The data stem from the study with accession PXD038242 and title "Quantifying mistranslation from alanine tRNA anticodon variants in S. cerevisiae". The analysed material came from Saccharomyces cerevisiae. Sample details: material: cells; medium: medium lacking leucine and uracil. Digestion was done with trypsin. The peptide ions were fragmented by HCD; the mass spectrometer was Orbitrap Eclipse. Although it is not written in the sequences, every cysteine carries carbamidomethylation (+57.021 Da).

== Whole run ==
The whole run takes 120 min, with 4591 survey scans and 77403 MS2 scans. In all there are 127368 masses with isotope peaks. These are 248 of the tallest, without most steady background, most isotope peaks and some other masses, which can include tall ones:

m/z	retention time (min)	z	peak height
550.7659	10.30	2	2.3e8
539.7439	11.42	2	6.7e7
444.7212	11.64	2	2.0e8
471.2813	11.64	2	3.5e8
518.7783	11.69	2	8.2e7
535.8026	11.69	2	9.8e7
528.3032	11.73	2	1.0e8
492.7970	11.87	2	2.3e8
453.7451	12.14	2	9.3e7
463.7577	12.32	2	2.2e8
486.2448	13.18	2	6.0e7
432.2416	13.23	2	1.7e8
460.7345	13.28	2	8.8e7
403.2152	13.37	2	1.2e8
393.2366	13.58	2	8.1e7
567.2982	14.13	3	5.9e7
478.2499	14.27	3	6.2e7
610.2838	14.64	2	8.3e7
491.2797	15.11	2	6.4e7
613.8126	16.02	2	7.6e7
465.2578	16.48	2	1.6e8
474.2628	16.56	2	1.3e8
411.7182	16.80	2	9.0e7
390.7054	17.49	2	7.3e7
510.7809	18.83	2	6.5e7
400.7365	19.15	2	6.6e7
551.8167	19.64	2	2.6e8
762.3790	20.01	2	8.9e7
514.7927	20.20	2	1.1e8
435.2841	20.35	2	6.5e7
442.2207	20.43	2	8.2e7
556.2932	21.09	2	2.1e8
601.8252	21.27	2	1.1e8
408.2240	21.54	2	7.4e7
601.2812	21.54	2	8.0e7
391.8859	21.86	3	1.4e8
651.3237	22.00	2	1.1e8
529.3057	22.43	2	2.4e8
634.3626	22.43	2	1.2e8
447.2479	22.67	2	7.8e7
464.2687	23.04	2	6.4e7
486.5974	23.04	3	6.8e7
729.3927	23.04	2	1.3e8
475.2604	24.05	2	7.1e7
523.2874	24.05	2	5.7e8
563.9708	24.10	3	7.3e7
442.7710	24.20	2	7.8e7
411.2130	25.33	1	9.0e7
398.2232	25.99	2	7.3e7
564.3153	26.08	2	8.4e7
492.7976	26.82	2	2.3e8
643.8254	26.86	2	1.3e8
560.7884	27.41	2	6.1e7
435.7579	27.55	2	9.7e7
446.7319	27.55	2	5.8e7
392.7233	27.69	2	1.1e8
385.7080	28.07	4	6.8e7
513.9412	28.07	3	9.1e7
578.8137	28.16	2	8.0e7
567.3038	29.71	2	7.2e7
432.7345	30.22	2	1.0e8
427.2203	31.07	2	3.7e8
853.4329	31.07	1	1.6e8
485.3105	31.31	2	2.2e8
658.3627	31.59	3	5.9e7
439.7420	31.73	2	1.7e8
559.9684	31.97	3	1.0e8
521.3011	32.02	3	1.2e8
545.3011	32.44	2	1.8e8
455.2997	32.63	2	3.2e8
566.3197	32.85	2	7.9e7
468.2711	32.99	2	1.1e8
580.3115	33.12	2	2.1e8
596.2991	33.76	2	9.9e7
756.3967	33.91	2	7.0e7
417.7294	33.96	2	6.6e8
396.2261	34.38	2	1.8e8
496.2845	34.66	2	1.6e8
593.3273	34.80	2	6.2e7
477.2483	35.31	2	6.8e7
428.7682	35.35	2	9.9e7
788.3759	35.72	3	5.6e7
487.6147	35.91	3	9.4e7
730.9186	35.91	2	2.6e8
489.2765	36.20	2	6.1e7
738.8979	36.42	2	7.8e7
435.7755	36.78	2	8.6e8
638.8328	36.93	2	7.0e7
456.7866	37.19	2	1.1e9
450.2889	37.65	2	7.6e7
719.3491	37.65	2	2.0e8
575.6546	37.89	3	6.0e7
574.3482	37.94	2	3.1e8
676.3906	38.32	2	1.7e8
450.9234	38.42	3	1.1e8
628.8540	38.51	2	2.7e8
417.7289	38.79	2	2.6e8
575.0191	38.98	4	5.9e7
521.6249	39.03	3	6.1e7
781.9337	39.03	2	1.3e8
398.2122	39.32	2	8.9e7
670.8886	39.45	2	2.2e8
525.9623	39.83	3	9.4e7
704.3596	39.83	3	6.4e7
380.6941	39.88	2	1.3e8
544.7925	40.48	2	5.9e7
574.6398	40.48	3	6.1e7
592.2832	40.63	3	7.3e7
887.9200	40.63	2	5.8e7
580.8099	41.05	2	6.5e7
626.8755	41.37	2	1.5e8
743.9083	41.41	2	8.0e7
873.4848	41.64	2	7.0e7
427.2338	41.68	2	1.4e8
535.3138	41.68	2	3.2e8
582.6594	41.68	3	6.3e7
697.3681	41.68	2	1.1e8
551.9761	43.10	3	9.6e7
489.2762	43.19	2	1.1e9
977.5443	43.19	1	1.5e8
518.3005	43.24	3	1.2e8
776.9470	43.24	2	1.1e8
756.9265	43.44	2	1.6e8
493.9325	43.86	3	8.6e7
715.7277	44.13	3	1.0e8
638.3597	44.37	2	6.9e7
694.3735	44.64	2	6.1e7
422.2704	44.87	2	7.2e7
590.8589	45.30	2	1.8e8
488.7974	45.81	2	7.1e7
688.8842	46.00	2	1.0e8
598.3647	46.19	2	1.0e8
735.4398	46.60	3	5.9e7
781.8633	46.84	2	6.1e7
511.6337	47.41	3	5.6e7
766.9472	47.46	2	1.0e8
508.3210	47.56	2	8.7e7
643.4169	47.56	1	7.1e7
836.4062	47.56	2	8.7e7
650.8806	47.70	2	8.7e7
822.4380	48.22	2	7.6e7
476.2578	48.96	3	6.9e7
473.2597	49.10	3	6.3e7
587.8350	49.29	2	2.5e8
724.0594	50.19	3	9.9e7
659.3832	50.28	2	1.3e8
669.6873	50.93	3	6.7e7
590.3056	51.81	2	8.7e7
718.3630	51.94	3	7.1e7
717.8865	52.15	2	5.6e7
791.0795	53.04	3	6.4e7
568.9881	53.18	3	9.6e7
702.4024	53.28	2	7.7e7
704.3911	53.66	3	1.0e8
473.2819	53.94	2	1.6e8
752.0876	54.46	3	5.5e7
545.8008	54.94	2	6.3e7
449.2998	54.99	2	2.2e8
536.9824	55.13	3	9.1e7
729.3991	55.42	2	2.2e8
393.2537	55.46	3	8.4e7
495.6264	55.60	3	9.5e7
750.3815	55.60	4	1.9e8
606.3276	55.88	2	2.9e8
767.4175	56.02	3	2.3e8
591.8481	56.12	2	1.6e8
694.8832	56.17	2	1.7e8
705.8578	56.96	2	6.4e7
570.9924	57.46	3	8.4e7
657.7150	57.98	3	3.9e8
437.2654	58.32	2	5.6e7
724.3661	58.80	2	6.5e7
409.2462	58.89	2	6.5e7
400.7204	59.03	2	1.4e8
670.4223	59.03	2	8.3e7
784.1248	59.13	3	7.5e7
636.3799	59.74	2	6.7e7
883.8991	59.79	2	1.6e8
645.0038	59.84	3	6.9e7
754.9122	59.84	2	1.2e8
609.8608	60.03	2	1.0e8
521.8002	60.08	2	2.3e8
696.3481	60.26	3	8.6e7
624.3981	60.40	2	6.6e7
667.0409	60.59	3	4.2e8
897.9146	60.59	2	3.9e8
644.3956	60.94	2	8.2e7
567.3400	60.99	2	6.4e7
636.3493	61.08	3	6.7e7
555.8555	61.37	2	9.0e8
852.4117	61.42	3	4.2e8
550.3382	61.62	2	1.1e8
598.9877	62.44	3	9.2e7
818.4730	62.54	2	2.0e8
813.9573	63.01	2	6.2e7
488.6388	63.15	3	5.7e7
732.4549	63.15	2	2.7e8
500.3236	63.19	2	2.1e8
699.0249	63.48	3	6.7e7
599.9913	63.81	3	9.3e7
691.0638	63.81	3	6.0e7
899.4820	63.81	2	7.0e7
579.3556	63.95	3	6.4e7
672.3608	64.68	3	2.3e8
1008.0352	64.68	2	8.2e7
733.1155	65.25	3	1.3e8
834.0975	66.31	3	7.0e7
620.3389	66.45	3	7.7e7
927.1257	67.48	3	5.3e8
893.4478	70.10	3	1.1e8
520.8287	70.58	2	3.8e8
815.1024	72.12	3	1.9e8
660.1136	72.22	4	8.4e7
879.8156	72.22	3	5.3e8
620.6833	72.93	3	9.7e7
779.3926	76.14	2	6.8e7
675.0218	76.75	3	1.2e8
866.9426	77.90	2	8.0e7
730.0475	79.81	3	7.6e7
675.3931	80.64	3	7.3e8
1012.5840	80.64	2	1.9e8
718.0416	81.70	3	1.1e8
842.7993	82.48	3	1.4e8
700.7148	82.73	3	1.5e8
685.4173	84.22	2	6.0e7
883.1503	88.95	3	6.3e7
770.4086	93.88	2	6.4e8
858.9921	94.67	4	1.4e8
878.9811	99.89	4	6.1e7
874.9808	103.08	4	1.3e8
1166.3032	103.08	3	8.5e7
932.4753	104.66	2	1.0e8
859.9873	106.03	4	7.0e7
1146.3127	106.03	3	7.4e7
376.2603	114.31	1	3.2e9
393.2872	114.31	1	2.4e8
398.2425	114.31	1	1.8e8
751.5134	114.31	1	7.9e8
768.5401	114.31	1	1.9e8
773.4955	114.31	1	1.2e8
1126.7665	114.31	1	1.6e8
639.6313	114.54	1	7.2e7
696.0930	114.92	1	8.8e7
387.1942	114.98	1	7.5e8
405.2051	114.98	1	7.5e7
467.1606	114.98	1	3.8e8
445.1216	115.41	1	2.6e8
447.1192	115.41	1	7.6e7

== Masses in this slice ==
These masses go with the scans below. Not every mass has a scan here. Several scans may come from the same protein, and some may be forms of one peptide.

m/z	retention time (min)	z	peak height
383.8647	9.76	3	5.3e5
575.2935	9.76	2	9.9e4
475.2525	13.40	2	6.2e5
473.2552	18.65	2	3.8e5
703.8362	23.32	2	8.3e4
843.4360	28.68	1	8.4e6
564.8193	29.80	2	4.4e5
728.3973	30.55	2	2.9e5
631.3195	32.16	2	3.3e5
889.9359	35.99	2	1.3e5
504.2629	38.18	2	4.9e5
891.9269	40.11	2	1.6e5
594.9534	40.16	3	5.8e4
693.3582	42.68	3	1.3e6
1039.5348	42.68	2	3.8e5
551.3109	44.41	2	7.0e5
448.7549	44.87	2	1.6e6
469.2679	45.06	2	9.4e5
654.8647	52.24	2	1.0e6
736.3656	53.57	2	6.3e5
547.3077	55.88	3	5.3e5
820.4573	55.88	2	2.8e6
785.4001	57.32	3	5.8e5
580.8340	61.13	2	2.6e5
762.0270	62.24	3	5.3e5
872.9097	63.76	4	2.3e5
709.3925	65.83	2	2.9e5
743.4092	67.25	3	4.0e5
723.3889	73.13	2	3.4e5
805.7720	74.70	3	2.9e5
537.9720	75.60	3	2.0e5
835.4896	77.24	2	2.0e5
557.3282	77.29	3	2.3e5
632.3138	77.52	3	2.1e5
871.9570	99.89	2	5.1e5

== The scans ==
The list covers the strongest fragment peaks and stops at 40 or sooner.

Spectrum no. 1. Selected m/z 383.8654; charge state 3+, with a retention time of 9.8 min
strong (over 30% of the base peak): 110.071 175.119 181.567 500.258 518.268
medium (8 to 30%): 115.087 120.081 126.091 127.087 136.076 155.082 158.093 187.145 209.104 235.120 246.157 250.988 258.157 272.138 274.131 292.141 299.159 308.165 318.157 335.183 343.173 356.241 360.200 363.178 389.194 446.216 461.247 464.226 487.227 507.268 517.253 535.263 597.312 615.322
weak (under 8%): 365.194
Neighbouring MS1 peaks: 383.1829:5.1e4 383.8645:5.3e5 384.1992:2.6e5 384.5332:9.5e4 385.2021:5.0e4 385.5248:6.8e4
Ions assigned:
- 175.12: y1 +R
- 246.16: y2 +A
- 360.20: y3 +N
- 461.25: y4 +T
- 518.27: y5 +G
- 615.32: y6 +P
- 308.17: y6²⁺
- 155.08: b2 +GP
- 292.14: b3 +H
- 363.18: b4 +A
- 464.23: b5 +T
- 535.26: b6 +A
- 158.09: y1-NH3
- 343.17: y3-NH3
- 500.26: y5-H2O
- 597.31: y6-H2O
- 299.16: y6-H2O²⁺
- 274.13: b3-H2O
- 446.22: b5-H2O
- 517.25: b6-H2O
- 127.09: a2
- 335.18: a4
- 507.27: a6
- 209.10: internal-HA
- 235.12: internal-PH
- 110.07: imm. H
Assignment: GPHATAPGTNAR
Chance of being right: 0.99

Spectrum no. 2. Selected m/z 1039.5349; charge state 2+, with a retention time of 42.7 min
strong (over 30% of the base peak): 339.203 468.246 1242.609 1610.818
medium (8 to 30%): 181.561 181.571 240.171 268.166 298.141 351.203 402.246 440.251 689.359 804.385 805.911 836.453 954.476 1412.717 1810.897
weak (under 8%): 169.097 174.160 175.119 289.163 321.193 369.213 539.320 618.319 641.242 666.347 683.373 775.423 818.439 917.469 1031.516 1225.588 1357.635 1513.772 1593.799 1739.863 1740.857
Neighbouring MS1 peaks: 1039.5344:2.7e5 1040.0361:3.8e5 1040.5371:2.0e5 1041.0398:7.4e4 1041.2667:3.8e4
Ions assigned:
- 175.12: y1 +R
- 289.16: y2 +N
- 402.25: y3 +I
- 618.32: y5 +TD
- 689.36: y6 +A
- 804.39: y7 +D
- 917.47: y8 +L
- 1031.52: y9 +N
- 1242.61: y11 +PN
- 1412.72: y12 +K(+42.01)
- 1513.77: y13 +T
- 1610.82: y14 +P
- 805.91: y14²⁺
- 1739.86: y15 +E
- 1810.90: y16 +A
- 954.48: y17²⁺ +P
- 268.17: b2 +K(+42.01)P
- 339.20: b3 +A
- 468.25: b4 +E
- 666.35: b6 +PT
- 836.45: b7 +K(+42.01)
- 1225.59: y11-NH3
- 1593.80: y14-NH3
- 321.19: b3-H2O
- 818.44: b7-H2O
- 240.17: a2
- 440.25: a4
- 169.10: internal-PA
- 298.14: internal-PAE
- 351.20: internal-PTK(+42.01)-H2O
- 369.21: internal-PTK(+42.01)
- 1740.86: y15 13C
Assignment: K(+42.01)PAEPTK(+42.01)PNNLDATDINR
Chance of being right: 0.90

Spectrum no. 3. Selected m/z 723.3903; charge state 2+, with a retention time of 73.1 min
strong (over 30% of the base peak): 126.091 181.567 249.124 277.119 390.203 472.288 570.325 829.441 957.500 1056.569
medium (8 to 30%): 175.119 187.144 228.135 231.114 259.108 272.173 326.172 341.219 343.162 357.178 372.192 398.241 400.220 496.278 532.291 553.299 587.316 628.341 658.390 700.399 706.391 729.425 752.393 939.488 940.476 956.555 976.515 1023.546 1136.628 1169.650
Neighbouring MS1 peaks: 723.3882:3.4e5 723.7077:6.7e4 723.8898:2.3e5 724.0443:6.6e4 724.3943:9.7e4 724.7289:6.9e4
Ions assigned:
- 175.12: y1 +R
- 272.17: y2 +P
- 472.29: y4 +SL
- 587.32: y5 +D
- 700.40: y6 +I
- 829.44: y7 +E
- 957.50: y8 +Q
- 1056.57: y9 +V
- 1169.65: y10 +I
- 277.12: b2 +EF
- 390.20: b3 +I
- 939.49: y8-H2O
- 940.48: y8-NH3
- 259.11: b2-H2O
- 372.19: b3-H2O
- 249.12: a2
- 228.14: internal-VQ
- 341.22: internal-IVQ
- 357.18: internal-VQE
Assignment: EFIVQEIDSLPR
Chance of being right: 0.99

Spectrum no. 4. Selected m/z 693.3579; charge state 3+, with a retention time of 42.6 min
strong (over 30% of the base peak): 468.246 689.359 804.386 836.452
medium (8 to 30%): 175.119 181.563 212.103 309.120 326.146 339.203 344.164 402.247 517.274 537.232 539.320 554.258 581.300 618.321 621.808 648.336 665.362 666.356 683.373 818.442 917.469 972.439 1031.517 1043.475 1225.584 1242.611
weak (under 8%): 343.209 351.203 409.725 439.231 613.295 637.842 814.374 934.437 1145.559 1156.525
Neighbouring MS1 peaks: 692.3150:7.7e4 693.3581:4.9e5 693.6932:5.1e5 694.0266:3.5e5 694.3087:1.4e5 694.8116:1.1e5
Same neutral mass as scan 2, at another charge and at about the same time. The peaks in common include scan 2's y1, y3, y5, y6, y7, y8, y9 and y11.
Ions assigned:
- 175.12: y1 +R
- 402.25: y3 +IN
- 517.27: y4 +D
- 618.32: y5 +T
- 689.36: y6 +A
- 804.39: y7 +D
- 917.47: y8 +L
- 1031.52: y9 +N
- 1145.56: y10 +N
- 1242.61: y11 +P
- 621.81: y11²⁺
- 339.20: b3 +K(+42.01)PA
- 468.25: b4 +E
- 836.45: b7 +PTK(+42.01)
- 581.30: b10²⁺ +PNN
- 637.84: b11²⁺ +L
- 1225.58: y11-NH3
- 613.30: y11-NH3²⁺
- 648.34: b6-H2O
- 818.44: b7-H2O
- 409.73: b7-H2O²⁺
- 212.10: internal-PN
- 326.15: internal-PNN
- 439.23: internal-PNNL
- 554.26: internal-PNNLD
Assignment: K(+42.01)PAEPTK(+42.01)PNNLDATDINR
Chance of being right: 0.65
Alternative assignments: (+42.01)-KPAEPTK(+42.01)PNNLDATDINR, 0.10
These differ only in where the modification sits.

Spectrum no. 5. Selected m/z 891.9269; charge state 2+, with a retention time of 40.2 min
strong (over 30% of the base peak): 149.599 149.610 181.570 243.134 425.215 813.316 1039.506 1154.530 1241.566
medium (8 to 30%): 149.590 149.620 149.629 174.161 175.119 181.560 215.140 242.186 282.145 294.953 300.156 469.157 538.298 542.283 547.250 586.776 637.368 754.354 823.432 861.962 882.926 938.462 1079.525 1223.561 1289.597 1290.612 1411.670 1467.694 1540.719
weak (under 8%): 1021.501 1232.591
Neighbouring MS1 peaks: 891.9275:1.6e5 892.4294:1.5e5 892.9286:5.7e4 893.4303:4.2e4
Ions assigned:
- 175.12: y1 +R
- 425.22: y3 +SY
- 538.30: y4 +I
- 637.37: y5 +V
- 823.43: y7 +GE
- 938.46: y8 +D
- 1039.51: y9 +T
- 1154.53: y10 +D
- 1241.57: y11 +S
- 1411.67: y12 +K(+42.01)
- 1540.72: y13 +E
- 243.13: b2 +LE
- 542.28: b4 +EK(+42.01)
- 1021.50: y9-H2O
- 1223.56: y11-H2O
- 215.14: a2
- 882.93: precursor-H2O²⁺
- 282.15: internal-EK(+42.01)-H2O
- 300.16: internal-EK(+42.01)
Assignment: LEEK(+42.01)SDTDGEVISYR
Chance of being right: 0.99

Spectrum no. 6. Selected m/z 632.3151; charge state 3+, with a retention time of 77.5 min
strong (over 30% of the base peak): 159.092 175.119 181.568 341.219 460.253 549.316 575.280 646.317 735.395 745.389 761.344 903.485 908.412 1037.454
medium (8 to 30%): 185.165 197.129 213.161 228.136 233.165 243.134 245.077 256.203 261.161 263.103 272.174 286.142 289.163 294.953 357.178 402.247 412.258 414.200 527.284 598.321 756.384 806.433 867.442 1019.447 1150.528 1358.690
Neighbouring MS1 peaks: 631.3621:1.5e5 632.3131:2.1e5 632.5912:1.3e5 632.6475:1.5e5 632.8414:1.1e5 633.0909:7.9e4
Ions assigned:
- 175.12: y1 +R
- 460.25: y3 +K(+42.01)D
- 575.28: y4 +D
- 646.32: y5 +A
- 761.34: y6 +D
- 908.41: y7 +F
- 1037.45: y8 +E
- 357.18: b3 +ADK(+42.01)
- 414.20: b4 +G
- 527.28: b5 +I
- 598.32: b6 +A
- 745.39: b7 +F
- 1019.45: y8-H2O
- 228.14: internal-K(+42.01)G
- 233.17: internal-FL-CO
- 243.13: internal-LE
- 261.16: internal-FL
- 263.10: internal-FD
- 286.14: internal-DK(+42.01)
- 341.22: internal-K(+42.01)GI
- 412.26: internal-K(+42.01)GIA
Assignment: ADK(+42.01)GIAFLEFDADK(+42.01)DR
Chance of being right: 0.85

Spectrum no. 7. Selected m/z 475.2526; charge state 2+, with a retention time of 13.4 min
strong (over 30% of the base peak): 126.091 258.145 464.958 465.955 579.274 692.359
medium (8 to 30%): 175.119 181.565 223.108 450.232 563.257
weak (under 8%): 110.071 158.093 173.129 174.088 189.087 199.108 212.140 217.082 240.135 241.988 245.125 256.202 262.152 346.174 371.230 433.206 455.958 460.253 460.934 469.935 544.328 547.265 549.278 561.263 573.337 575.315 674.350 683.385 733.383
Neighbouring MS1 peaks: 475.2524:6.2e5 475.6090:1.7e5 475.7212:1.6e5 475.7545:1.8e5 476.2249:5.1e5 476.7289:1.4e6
Ions assigned:
- 175.12: y1 +R
- 262.15: y2 +S
- 450.23: y4 +ST
- 579.27: y5 +E
- 692.36: y6 +L
- 258.15: b2 +SK(+42.01)
- 371.23: b3 +L
- 158.09: y1-NH3
- 245.13: y2-NH3
- 346.17: y3-NH3
- 433.21: y4-NH3
- 561.26: y5-H2O
- 674.35: y6-H2O
- 240.14: b2-H2O
- 189.09: internal-ST
- 217.08: internal-ES
- 126.09: imm. K(ac)-NH3
Assignment: SK(+42.01)LESTSR
Chance of being right: 0.95

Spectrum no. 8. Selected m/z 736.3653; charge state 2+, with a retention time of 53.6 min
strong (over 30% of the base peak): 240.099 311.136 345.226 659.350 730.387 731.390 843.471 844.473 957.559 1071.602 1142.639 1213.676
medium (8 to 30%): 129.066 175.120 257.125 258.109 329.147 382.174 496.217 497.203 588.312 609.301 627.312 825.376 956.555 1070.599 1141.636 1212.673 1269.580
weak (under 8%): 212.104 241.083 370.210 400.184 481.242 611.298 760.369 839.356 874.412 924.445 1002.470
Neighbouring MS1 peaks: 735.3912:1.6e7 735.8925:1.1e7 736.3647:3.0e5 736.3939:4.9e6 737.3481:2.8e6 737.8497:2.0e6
Ions assigned:
- 175.12: y1 +R
- 760.37: y6
- 874.41: y7 +N
- 1002.47: y8 +Q
- 924.45: b8
Assignment: ENILQNPDMEIR
Chance of being right: 0.90

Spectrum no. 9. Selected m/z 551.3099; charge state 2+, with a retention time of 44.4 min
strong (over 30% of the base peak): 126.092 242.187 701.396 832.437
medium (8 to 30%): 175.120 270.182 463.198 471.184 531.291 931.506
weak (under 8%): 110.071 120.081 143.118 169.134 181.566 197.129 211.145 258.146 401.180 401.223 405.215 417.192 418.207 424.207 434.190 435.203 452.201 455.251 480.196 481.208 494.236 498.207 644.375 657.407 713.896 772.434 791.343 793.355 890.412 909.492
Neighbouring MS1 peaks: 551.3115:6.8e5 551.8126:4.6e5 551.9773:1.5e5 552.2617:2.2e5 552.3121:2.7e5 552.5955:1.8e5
Ions assigned:
- 175.12: y1 +R
- 418.21: y3 +NE
- 531.29: y4 +I
- 644.38: y5 +L
- 701.40: y6 +G
- 832.44: y7 +M
- 931.51: y8 +V
- 270.18: b2 +K(+42.01)V
- 401.22: b3 +M
- 401.18: y3-NH3
- 909.49: b8-H2O
- 455.25: b8-H2O²⁺
- 143.12: a1
- 242.19: a2
- 126.09: imm. K(ac)-NH3
Assignment: K(+42.01)VMGLINER
Chance of being right: 0.99

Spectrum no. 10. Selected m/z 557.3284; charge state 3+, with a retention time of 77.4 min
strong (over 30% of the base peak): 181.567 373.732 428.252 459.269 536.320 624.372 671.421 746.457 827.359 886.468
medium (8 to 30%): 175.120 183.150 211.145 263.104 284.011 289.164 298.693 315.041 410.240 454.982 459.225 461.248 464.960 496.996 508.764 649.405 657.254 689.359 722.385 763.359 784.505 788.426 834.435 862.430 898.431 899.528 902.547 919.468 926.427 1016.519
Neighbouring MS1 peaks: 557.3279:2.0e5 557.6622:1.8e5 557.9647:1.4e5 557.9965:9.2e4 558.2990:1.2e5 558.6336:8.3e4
Ions assigned:
- 175.12: y1 +R
- 289.16: y2 +N
- 459.27: y3 +K(+42.01)
- 671.42: y5 +LV
- 784.51: y6 +I
- 899.53: y7 +D
- 428.25: b3 +K(+42.01)SK(+42.01)
- 624.37: b5 +PV
- 886.47: b7 +FD
- 410.24: b3-H2O
- 459.23: internal-PVFD
Assignment: K(+42.01)SK(+42.01)PVFDILVK(+42.01)NR
Chance of being right: 0.85

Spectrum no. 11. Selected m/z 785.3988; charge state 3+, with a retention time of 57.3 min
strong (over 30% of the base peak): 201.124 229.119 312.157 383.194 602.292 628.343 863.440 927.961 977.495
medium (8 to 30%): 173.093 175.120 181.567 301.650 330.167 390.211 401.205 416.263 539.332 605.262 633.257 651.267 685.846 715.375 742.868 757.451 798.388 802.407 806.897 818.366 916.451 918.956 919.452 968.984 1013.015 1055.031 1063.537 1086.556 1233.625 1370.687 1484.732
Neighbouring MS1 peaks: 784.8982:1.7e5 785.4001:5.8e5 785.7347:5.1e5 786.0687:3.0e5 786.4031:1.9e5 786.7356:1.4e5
Ions assigned:
- 175.12: y1 +R
- 416.26: y3 +QI
- 628.34: y5 +PD
- 715.38: y6 +S
- 802.41: y7 +S
- 916.45: y8 +N
- 1086.56: y9 +K(+42.01)
- 1233.63: y10 +F
- 1370.69: y11 +H
- 685.85: y11²⁺
- 1484.73: y12 +N
- 742.87: y12²⁺
- 806.90: y13²⁺ +Q
- 863.44: y14²⁺ +L
- 927.96: y15²⁺ +E
- 977.50: y16²⁺ +V
- 1013.02: y17²⁺ +A
- 1063.54: y18²⁺ +T
- 229.12: b2 +DI
- 330.17: b3 +T
- 401.21: b4 +A
- 798.39: y13-NH3²⁺
- 918.96: y15-H2O²⁺
- 919.45: y15-NH3²⁺
- 968.98: y16-NH3²⁺
- 1055.03: y18-NH3²⁺
- 312.16: b3-H2O
- 383.19: b4-H2O
- 201.12: a2
- 173.09: internal-TA
Assignment: DITAVELQNHFK(+42.01)NSSPDQIR
Chance of being right: 0.99

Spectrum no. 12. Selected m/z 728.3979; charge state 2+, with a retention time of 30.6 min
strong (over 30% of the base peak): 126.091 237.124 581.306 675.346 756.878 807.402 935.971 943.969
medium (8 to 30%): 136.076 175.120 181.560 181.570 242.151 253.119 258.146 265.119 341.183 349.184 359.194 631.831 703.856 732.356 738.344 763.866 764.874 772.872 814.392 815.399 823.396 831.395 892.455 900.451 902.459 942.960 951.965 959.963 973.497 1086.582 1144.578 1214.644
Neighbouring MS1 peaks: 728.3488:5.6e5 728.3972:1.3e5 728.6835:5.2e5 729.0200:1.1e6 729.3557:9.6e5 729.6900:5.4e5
Ions assigned:
- 175.12: y1 +R
- 732.36: y5
- 902.46: y6 +K(+42.01)
- 973.50: y7 +A
- 1086.58: y8 +L
- 1214.64: y9 +Q
- 242.15: b2 +LQ
- 126.09: imm. K(ac)-NH3
Assignment: LQQLAK(+42.01)EEEK(+42.01)R
Chance of being right: 0.40

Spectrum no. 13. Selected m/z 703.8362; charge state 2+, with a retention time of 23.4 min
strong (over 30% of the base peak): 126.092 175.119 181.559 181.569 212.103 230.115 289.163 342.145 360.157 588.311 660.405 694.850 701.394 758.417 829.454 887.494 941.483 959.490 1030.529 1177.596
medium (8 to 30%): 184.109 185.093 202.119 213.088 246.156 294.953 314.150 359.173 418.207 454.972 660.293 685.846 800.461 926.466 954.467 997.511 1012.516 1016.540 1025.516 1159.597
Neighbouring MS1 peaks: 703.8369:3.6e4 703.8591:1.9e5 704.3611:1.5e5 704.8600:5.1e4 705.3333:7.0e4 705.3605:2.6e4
Ions assigned:
- 175.12: y1 +R
- 246.16: y2 +A
- 701.39: y6
- 800.46: y7 +V
- 887.49: y8 +S
- 1016.54: y9 +E
- 126.09: imm. K(ac)-NH3
Assignment: NEM(+15.99)ESVAVK(+42.01)DAR
Chance of being right: 0.90

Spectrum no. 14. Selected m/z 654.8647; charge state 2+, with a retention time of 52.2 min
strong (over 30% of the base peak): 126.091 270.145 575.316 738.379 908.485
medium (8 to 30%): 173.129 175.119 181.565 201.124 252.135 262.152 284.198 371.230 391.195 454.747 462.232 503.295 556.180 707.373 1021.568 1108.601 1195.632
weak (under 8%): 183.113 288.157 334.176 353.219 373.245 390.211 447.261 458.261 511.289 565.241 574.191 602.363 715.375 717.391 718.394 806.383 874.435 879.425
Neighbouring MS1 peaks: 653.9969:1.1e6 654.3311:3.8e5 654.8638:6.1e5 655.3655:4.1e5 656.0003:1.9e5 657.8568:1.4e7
Ions assigned:
- 175.12: y1 +R
- 262.15: y2 +S
- 391.20: y3 +E
- 462.23: y4 +A
- 575.32: y5 +L
- 738.38: y6 +Y
- 908.49: y7 +K(+42.01)
- 454.75: y7²⁺
- 1021.57: y8 +I
- 511.29: y8²⁺
- 1108.60: y9 +S
- 1195.63: y10 +S
- 201.12: b2 +LS
- 288.16: b3 +S
- 183.11: b2-H2O
- 270.15: b3-H2O
- 173.13: a2
- 284.20: internal-IK(+42.01)
- 334.18: internal-K(+42.01)Y
- 353.22: internal-SIK(+42.01)-H2O
- 371.23: internal-SIK(+42.01)
- 447.26: internal-IK(+42.01)Y
- 458.26: internal-SSIK(+42.01)
- 126.09: imm. K(ac)-NH3
Assignment: LSSIK(+42.01)YLAESR
Chance of being right: 0.99

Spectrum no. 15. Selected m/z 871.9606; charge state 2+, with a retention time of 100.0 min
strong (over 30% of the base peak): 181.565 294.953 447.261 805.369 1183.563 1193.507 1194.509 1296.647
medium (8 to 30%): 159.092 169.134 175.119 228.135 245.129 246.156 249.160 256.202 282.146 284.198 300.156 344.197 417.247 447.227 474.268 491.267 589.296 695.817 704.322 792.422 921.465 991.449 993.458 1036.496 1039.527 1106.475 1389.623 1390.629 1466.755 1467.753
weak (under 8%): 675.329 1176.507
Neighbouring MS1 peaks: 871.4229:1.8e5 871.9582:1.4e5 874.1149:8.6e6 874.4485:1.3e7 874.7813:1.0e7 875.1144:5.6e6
Ions assigned:
- 175.12: y1 +R
- 417.25: y3 +LE
- 792.42: y6 +FLD
- 921.47: y7 +E
- 1036.50: y8 +D
- 1183.56: y9 +F
- 1296.65: y10 +L
- 1466.76: y11 +K(+42.01)
- 447.26: b3 +YIK(+42.01)
- 249.16: a2
- 1467.75: y11 13C
Assignment: YIK(+42.01)LFDEFLDLER
Chance of being right: 0.98

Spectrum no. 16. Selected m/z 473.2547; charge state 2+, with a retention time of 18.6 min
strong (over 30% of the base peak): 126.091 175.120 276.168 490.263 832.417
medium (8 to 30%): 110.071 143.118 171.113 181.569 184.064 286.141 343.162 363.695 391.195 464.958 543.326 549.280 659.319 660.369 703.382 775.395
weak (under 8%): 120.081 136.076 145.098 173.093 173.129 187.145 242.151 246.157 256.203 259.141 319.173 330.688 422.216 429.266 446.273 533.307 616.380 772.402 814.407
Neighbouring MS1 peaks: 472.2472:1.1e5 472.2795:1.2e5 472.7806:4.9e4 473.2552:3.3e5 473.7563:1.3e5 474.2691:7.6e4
Ions assigned:
- 175.12: y1 +R
- 276.17: y2 +T
- 391.20: y3 +D
- 490.26: y4 +V
- 660.37: y5 +K(+42.01)
- 330.69: y5²⁺
- 775.40: y6 +D
- 832.42: y7 +G
- 171.11: b2 +LG
- 286.14: b3 +D
- 259.14: y2-NH3
- 814.41: y7-H2O
- 143.12: a2
- 343.16: internal-GDK(+42.01)
- 126.09: imm. K(ac)-NH3
Assignment: LGDK(+42.01)VDTR
Chance of being right: 0.99

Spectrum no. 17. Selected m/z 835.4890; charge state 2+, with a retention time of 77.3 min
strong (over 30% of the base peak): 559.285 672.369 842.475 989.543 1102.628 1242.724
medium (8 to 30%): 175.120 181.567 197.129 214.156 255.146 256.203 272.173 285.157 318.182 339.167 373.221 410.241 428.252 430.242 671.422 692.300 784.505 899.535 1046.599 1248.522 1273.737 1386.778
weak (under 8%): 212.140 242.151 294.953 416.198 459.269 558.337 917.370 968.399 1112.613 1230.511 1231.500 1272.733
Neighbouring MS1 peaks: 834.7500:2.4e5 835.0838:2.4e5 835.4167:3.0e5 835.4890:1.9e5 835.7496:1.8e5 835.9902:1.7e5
Same neutral mass as scan 10, at another charge and at about the same time. Shared peaks include that scan's b3, y1, y3, y5, y6 and y7.
Ions assigned:
- 175.12: y1 +R
- 459.27: y3 +K(+42.01)N
- 558.34: y4 +V
- 671.42: y5 +L
- 784.51: y6 +I
- 899.54: y7 +D
- 1046.60: y8 +F
- 1242.72: y10 +PV
- 428.25: b3 +K(+42.01)SK(+42.01)
- 410.24: b3-H2O
Assignment: K(+42.01)SK(+42.01)PVFDILVK(+42.01)NR
Chance of being right: 0.90

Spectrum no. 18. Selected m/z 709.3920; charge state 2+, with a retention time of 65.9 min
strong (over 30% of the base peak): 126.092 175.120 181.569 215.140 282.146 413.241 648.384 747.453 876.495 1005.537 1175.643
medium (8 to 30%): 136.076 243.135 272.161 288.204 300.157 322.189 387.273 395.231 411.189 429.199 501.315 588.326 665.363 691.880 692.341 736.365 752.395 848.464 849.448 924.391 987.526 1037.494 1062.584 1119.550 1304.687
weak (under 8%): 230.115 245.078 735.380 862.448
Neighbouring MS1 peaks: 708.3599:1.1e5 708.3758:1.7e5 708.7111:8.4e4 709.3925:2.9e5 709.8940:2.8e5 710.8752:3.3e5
Ions assigned:
- 175.12: y1 +R
- 288.20: y2 +I
- 387.27: y3 +V
- 501.32: y4 +N
- 648.38: y5 +F
- 747.45: y6 +V
- 876.50: y7 +E
- 1005.54: y8 +E
- 1175.64: y9 +K(+42.01)
- 588.33: y9²⁺
- 1304.69: y10 +E
- 243.14: b2 +IE
- 413.24: b3 +K(+42.01)
- 987.53: y8-H2O
- 395.23: b3-H2O
- 215.14: a2
- 272.16: internal-EK(+42.01)-CO
- 282.15: internal-EK(+42.01)-H2O
- 300.16: internal-EK(+42.01)
- 411.19: internal-EK(+42.01)E-H2O
- 429.20: internal-EK(+42.01)E
- 126.09: imm. K(ac)-NH3
Assignment: IEK(+42.01)EEVFNVIR
Chance of being right: 0.99

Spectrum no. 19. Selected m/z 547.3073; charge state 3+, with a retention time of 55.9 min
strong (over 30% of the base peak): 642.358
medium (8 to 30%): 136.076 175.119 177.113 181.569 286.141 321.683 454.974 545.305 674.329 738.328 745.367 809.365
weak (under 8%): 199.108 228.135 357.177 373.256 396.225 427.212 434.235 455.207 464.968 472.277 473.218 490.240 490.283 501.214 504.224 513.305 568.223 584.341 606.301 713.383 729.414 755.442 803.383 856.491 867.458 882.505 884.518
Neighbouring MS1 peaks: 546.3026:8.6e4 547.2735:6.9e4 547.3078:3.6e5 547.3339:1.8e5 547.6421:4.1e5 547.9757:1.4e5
Ions assigned:
- 175.12: y1 +R
- 373.26: y3 +VV
- 545.31: y5 +GD
- 642.36: y6 +P
- 321.68: y6²⁺
- 755.44: y7 +I
- 856.49: y8 +T
- 228.14: b2 +GK(+42.01)
- 513.31: b5 +SVV
- 584.34: b6 +A
- 713.38: b7 +E
- 396.23: b4-H2O
- 199.11: b4-NH3²⁺
- 867.46: b9-H2O
- 434.24: b9-H2O²⁺
Assignment: GK(+42.01)SVVAEATIPGDVVR
Chance of being right: 0.90
Alternative assignments: (+42.01)-GKSVVAEATIPGDVVR, 0.05
These differ only in where the modification sits.

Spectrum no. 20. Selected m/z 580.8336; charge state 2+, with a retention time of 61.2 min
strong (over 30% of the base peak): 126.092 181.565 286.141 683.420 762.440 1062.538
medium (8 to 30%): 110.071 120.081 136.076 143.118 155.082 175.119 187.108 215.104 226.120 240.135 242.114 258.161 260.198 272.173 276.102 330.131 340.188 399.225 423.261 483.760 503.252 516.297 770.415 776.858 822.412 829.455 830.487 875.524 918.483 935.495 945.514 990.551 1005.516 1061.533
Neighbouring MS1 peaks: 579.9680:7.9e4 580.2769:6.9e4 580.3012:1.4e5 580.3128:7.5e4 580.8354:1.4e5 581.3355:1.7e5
Ions assigned:
- 260.20: y2 +LK
- 423.26: y3 +Y
- 762.44: y6 +PEL
- 875.52: y7 +L
- 990.55: y8 +D
- 286.14: b2 +K(+42.01)D
- 399.23: b3 +L
- 143.12: a1
- 340.19: internal-LPE
- 503.25: internal-PELY
- 126.09: imm. K(ac)-NH3
- 136.08: imm. Y
Assignment: K(+42.01)DLPELYLK
Chance of being right: 0.99

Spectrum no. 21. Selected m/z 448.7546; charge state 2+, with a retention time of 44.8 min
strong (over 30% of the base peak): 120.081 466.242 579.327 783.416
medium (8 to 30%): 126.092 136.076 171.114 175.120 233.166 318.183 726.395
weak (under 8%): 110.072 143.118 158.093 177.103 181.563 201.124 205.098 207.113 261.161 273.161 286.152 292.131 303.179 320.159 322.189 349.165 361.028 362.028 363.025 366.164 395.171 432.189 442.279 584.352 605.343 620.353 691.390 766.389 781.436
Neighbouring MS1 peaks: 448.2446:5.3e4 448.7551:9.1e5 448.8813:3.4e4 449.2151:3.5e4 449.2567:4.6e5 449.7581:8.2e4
Ions assigned:
- 175.12: y1 +R
- 303.18: y2 +Q
- 466.24: y3 +Y
- 579.33: y4 +I
- 726.40: y5 +F
- 783.42: y6 +G
- 171.11: b2 +IG
- 318.18: b3 +F
- 158.09: y1-NH3
- 286.15: y2-NH3
- 766.39: y6-NH3
- 143.12: a2
- 177.10: internal-GF-CO
- 205.10: internal-GF
- 233.17: internal-FI-CO
- 261.16: internal-FI
- 292.13: internal-YQ
- 120.08: imm. F
- 136.08: imm. Y
Assignment: IGFIYQR
Chance of being right: 0.99

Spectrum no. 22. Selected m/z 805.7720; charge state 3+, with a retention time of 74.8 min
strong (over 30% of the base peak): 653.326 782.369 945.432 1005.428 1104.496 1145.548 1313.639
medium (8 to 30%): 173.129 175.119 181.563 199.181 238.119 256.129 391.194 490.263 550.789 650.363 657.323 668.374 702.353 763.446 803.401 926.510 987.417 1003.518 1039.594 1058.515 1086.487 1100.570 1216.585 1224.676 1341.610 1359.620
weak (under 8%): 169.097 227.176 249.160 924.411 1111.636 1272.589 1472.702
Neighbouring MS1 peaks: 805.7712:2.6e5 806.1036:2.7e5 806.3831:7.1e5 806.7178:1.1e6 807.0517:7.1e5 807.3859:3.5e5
Ions assigned:
- 175.12: y1 +R
- 702.35: y5
- 803.40: y6 +T
- 1003.52: y8 +SL
- 1100.57: y9 +P
- 550.79: y9²⁺
- 227.18: b2 +LI
- 199.18: a2
Assignment: LIIEQLNK(+42.01)FSSPSLTQDNK(+42.01)R
Chance of being right: 0.30

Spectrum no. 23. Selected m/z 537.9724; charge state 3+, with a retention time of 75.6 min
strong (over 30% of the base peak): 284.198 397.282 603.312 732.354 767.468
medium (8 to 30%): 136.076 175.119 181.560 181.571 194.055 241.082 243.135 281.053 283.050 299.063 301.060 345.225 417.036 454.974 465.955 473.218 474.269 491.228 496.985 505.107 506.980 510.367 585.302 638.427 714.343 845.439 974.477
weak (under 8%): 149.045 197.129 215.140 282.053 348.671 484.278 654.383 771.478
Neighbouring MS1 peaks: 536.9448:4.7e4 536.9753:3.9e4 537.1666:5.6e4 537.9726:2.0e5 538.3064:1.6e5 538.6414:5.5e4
Ions assigned:
- 175.12: y1 +R
- 345.23: y2 +K(+42.01)
- 474.27: y3 +E
- 603.31: y4 +E
- 732.35: y5 +E
- 845.44: y6 +L
- 974.48: y7 +E
- 284.20: b2 +LK(+42.01)
- 397.28: b3 +L
- 510.37: b4 +L
- 638.43: b5 +Q
- 767.47: b6 +E
- 585.30: y4-H2O
- 714.34: y5-H2O
- 215.14: internal-EL-CO
- 243.14: internal-EL
- 484.28: internal-LLQE
Assignment: LK(+42.01)LLQELEEEK(+42.01)R
Chance of being right: 0.80
Alternative assignments: (+42.01)-LKLLQELEEEK(+42.01)R, 0.05
These differ only in where the modification sits.

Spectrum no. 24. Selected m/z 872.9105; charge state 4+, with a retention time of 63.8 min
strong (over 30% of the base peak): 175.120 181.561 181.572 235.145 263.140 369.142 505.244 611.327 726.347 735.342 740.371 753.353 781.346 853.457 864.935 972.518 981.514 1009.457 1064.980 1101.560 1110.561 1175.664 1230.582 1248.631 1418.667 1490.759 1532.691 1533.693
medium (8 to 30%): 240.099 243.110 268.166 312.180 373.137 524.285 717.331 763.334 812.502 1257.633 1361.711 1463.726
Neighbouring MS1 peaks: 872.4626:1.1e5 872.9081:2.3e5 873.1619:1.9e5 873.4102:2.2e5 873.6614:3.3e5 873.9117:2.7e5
Ions assigned:
- 175.12: y1 +R
- 312.18: y2 +H
- 611.33: y4 +EK(+42.01)
- 740.37: y5 +E
- 853.46: y6 +L
- 981.51: y7 +Q
- 1110.56: y8 +E
- 1257.63: y9 +F
- 1532.69: y11 +DC
- 1009.46: y15²⁺
- 263.14: b2 +YV
- 505.24: b4 +NQ
- 1230.58: b11
- 1064.98: y16-NH3²⁺
- 235.15: a2
- 373.14: internal-QDE
- 524.29: internal-PK(+42.01)ANA
- 1533.69: y11 13C
Assignment: YVNQPK(+42.01)ANASDIQDEQLDCFEQLEEK(+42.01)HR
Chance of being right: 0.30

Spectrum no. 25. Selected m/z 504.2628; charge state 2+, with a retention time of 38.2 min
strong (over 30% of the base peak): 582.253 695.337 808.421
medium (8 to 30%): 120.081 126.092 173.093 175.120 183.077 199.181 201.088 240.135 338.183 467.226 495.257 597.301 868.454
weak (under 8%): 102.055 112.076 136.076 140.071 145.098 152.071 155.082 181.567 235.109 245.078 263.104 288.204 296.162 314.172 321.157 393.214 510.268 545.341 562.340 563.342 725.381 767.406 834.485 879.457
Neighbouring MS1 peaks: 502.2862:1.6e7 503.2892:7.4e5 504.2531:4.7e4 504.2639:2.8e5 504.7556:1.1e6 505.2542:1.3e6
Ions assigned:
- 175.12: y1 +R
- 510.27: y4 +TFS
- 597.30: y5 +S
- 767.41: y6 +K(+42.01)
- 868.45: y7 +T
- 140.07: b1 +(+42.01)-P
- 393.21: b3-H2O
- 112.08: a1
- 495.26: precursor-H2O²⁺
- 120.08: imm. F
- 126.09: imm. K(ac)-NH3
Assignment: (+42.01)-PTK(+42.01)STFSR
Chance of being right: 0.99
Probably mixed in: EALIDEYR, charge 2, m/z 504.76; its peaks: b2 201.09, b3 314.17, y2 338.18, y3 467.23, y4 582.25, y5 695.34, y6 808.42, y7 879.46

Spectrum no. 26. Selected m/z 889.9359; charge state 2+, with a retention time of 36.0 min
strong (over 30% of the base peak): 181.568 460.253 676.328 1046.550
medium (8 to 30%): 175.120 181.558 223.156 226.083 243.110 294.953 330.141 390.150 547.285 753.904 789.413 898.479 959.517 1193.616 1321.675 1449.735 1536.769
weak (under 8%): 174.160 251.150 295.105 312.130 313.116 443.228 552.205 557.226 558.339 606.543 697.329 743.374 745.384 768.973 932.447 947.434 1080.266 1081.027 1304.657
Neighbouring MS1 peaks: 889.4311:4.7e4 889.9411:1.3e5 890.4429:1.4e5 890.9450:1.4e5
Ions assigned:
- 175.12: y1 +R
- 460.25: y4 +PST
- 547.29: y5 +S
- 676.33: y6 +E
- 789.41: y7 +I
- 959.52: y8 +K(+42.01)
- 1046.55: y9 +S
- 1193.62: y10 +F
- 1321.68: y11 +Q
- 1449.74: y12 +Q
- 1536.77: y13 +S
- 243.11: b2 +NQ
- 330.14: b3 +S
- 443.23: y4-NH3
- 1304.66: y11-NH3
- 226.08: b2-NH3
- 312.13: b3-H2O
- 313.12: b3-NH3
Assignment: NQSQQFSK(+42.01)IESPSTR
Chance of being right: 0.90

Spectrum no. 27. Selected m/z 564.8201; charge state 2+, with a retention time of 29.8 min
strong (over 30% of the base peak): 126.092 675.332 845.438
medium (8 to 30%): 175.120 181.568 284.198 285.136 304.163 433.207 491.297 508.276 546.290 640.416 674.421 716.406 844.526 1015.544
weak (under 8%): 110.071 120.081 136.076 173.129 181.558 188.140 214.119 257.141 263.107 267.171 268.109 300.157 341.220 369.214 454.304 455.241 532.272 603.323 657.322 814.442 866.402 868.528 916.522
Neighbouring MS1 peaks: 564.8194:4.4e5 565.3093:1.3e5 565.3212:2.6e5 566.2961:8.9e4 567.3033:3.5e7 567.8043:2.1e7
Ions assigned:
- 175.12: y1 +R
- 304.16: y2 +E
- 433.21: y3 +E
- 546.29: y4 +L
- 675.33: y5 +E
- 845.44: y6 +K(+42.01)
- 1015.54: y7 +K(+42.01)
- 508.28: y7²⁺
- 284.20: b2 +LK(+42.01)
- 454.30: b3 +K(+42.01)
- 657.32: y5-H2O
- 267.17: b2-NH3
- 300.16: internal-K(+42.01)E
- 341.22: internal-K(+42.01)K(+42.01)
- 126.09: imm. K(ac)-NH3
Assignment: LK(+42.01)K(+42.01)ELEER
Chance of being right: 0.90

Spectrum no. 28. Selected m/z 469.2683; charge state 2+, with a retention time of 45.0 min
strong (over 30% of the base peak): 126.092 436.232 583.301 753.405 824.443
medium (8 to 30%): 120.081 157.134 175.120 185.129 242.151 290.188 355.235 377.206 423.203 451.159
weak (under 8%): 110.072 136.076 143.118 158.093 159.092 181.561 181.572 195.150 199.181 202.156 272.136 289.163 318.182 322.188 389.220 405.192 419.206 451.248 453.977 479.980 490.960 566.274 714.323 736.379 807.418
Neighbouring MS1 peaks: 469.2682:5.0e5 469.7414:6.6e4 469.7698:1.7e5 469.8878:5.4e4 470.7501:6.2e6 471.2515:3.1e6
Ions assigned:
- 175.12: y1 +R
- 289.16: y2 +N
- 436.23: y3 +F
- 583.30: y4 +F
- 753.41: y5 +K(+42.01)
- 377.21: y5²⁺
- 824.44: y6 +A
- 185.13: b2 +IA
- 355.24: b3 +K(+42.01)
- 158.09: y1-NH3
- 272.14: y2-NH3
- 419.21: y3-NH3
- 566.27: y4-NH3
- 736.38: y5-NH3
- 807.42: y6-NH3
- 157.13: a2
- 242.15: internal-AK(+42.01)
- 290.19: internal-K(+42.01)F-CO
- 318.18: internal-K(+42.01)F
- 389.22: internal-AK(+42.01)F
- 120.08: imm. F
- 126.09: imm. K(ac)-NH3
- 143.12: imm. K(ac)
Assignment: IAK(+42.01)FFNR
Chance of being right: 0.99

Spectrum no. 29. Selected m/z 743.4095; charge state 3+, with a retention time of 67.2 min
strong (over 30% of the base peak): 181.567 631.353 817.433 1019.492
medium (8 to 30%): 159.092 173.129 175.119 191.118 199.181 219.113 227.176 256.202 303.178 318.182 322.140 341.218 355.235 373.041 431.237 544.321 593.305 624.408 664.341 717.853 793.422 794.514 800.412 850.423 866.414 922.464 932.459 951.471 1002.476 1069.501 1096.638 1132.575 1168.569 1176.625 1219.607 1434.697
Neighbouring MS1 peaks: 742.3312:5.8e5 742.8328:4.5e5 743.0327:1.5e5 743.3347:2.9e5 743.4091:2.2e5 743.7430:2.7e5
Ions assigned:
- 175.12: y1 +R
- 303.18: y2 +Q
- 431.24: y3 +Q
- 544.32: y4 +I
- 631.35: y5 +S
- 817.43: y6 +W
- 932.46: y7 +D
- 1019.49: y8 +S
- 1132.58: y9 +L
- 1219.61: y10 +S
- 1434.70: y12 +TN
- 717.85: y12²⁺
- 227.18: b2 +IL
- 355.24: b3 +Q
- 624.41: b5 +VK(+42.01)
- 794.51: b6 +K(+42.01)
- 1096.64: b9 +TNS
- 800.41: y6-NH3
- 199.18: a2
- 341.22: internal-K(+42.01)K(+42.01)
- 159.09: imm. W
Assignment: ILQVK(+42.01)K(+42.01)TNSLSDWSIQQR
Chance of being right: 0.90

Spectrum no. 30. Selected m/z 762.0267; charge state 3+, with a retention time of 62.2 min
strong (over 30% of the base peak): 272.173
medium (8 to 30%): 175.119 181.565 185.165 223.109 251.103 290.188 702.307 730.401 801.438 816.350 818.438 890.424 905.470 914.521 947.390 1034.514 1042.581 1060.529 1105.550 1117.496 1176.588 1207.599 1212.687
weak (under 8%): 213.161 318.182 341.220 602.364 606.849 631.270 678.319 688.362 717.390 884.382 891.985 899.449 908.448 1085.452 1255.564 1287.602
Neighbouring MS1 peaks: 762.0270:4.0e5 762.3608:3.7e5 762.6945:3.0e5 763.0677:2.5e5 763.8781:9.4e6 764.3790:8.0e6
Ions assigned:
- 175.12: y1 +R
- 272.17: y2 +P
- 631.27: y5 +EDD
- 702.31: y6 +A
- 816.35: y7 +N
- 947.39: y8 +M
- 1117.50: y9 +K(+42.01)
- 1287.60: y10 +K(+42.01)
- 251.10: b2 +SY
- 884.38: b7
- 223.11: a2
- 341.22: internal-K(+42.01)K(+42.01)
Assignment: SYLQDNYLK(+42.01)K(+42.01)MNAEDDPR
Chance of being right: 0.90

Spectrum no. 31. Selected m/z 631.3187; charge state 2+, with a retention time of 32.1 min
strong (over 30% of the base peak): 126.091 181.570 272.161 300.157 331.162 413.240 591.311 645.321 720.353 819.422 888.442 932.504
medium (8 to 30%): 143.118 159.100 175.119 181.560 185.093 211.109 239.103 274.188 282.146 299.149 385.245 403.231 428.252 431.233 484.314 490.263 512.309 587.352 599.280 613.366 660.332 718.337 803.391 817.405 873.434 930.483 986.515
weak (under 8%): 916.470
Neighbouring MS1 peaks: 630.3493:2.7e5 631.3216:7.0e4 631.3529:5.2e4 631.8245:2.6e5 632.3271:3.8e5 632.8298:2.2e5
Ions assigned:
- 175.12: y1 +R
- 591.31: y4 +REM
- 720.35: y5 +E
- 300.16: b2 +K(+42.01)E
- 413.24: b3 +L
- 282.15: b2-H2O
- 143.12: a1
- 272.16: a2
- 385.25: a3
- 126.09: imm. K(ac)-NH3
Assignment: K(+42.01)ELEEREMR
Chance of being right: 0.50

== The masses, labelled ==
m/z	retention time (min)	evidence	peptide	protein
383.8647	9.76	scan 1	GPHATAPGTNAR	HMG1
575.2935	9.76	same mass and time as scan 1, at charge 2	GPHATAPGTNAR	HMG1
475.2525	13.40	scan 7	SK(+42.01)LESTSR	SEC15
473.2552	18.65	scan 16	LGDK(+42.01)VDTR	IPT1
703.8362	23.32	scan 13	NEM(+15.99)ESVAVK(+42.01)DAR	RSR1
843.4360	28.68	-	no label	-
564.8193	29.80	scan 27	LK(+42.01)K(+42.01)ELEER	NST1
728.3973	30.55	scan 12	LQQLAK(+42.01)EEEK(+42.01)R (only a guess)	NST1, if the peptide is right
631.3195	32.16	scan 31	K(+42.01)ELEEREMR (uncertain)	NST1, if the peptide is right
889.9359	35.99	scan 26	NQSQQFSK(+42.01)IESPSTR	RSR1
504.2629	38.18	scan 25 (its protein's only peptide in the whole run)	(+42.01)-PTK(+42.01)STFSR	GTT3 (rests on one peptide)
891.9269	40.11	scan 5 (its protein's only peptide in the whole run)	LEEK(+42.01)SDTDGEVISYR	NSE3 (rests on one peptide)
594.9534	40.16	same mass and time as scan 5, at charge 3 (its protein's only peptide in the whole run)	LEEK(+42.01)SDTDGEVISYR	NSE3 (rests on one peptide)
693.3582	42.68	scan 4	K(+42.01)PAEPTK(+42.01)PNNLDATDINR (uncertain)	HMG1, if the peptide is right
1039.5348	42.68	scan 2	K(+42.01)PAEPTK(+42.01)PNNLDATDINR	HMG1
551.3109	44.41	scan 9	K(+42.01)VMGLINER	UTP6
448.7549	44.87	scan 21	IGFIYQR	UTP6
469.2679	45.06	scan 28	IAK(+42.01)FFNR	SEC15
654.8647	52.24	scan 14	LSSIK(+42.01)YLAESR	SEC15
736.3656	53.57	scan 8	ENILQNPDMEIR	SEC15
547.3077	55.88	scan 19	GK(+42.01)SVVAEATIPGDVVR (site uncertain)	HMG1
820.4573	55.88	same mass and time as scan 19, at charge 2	GK(+42.01)SVVAEATIPGDVVR (site uncertain)	HMG1
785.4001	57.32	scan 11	DITAVELQNHFK(+42.01)NSSPDQIR	NOP6
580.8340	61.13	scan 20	K(+42.01)DLPELYLK	UTP6
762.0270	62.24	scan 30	SYLQDNYLK(+42.01)K(+42.01)MNAEDDPR	UTP6
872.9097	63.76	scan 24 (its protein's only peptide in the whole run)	YVNQPK(+42.01)ANASDIQDEQLDCFEQLEEK(+42.01)HR (only a guess)	PMT6, if the peptide is right (rests on one peptide)
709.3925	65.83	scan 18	IEK(+42.01)EEVFNVIR	NST1
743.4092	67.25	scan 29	ILQVK(+42.01)K(+42.01)TNSLSDWSIQQR	UTP6
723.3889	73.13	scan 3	EFIVQEIDSLPR	HYM1
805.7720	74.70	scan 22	LIIEQLNK(+42.01)FSSPSLTQDNK(+42.01)R (only a guess)	HYM1, if the peptide is right
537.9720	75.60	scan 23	LK(+42.01)LLQELEEEK(+42.01)R (site uncertain)	NST1
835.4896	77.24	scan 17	K(+42.01)SK(+42.01)PVFDILVK(+42.01)NR	HYM1
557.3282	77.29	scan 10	K(+42.01)SK(+42.01)PVFDILVK(+42.01)NR	HYM1
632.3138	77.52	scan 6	ADK(+42.01)GIAFLEFDADK(+42.01)DR	NOP6
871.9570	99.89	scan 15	YIK(+42.01)LFDEFLDLER	UTP6

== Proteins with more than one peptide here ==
- Scans 1, 2 and 19: 3 peptides of 3-hydroxy-3-methylglutaryl-coenzyme A reductase 1 (HMG1, P12683). These scans cover residues 860-875, 979-990 and 1026-1043 of its 1054 residues. Scan 4 may belong here too.
- Scans 3, 10 and 17: 2 peptides of Protein HYM1 (HYM1, P32464). These scans cover residues 308-320 and 344-355 of its 399 residues. Scan 22 may belong here too.
- Scans 6 and 11: 2 peptides of Nucleolar protein 6 (NOP6, Q07623). These scans cover residues 88-107 and 110-125 of its 225 residues.
- Scans 7, 8, 14 and 28: 4 peptides of Exocyst complex component SEC15 (SEC15, P22224). These scans cover residues 608-615, 642-664 and 903-909 of its 910 residues.
- Scans 9, 15, 20, 21, 29 and 30: 6 peptides of U3 small nucleolar RNA-associated protein 6 (UTP6, Q02354). These scans cover residues 74-98, 201-209, 319-331, 353-361 and 412-429 of its 440 residues.
- Scans 13 and 26: 2 peptides of Ras-related protein RSR1 (RSR1, P13856). These scans cover residues 168-194 of its 272 residues.
- Scans 18, 23 and 27: 3 peptides of Stress response protein NST1 (NST1, P53935). These scans cover residues 117-127, 625-636 and 677-684 of its 1240 residues. Scans 12 and 31 may belong here too.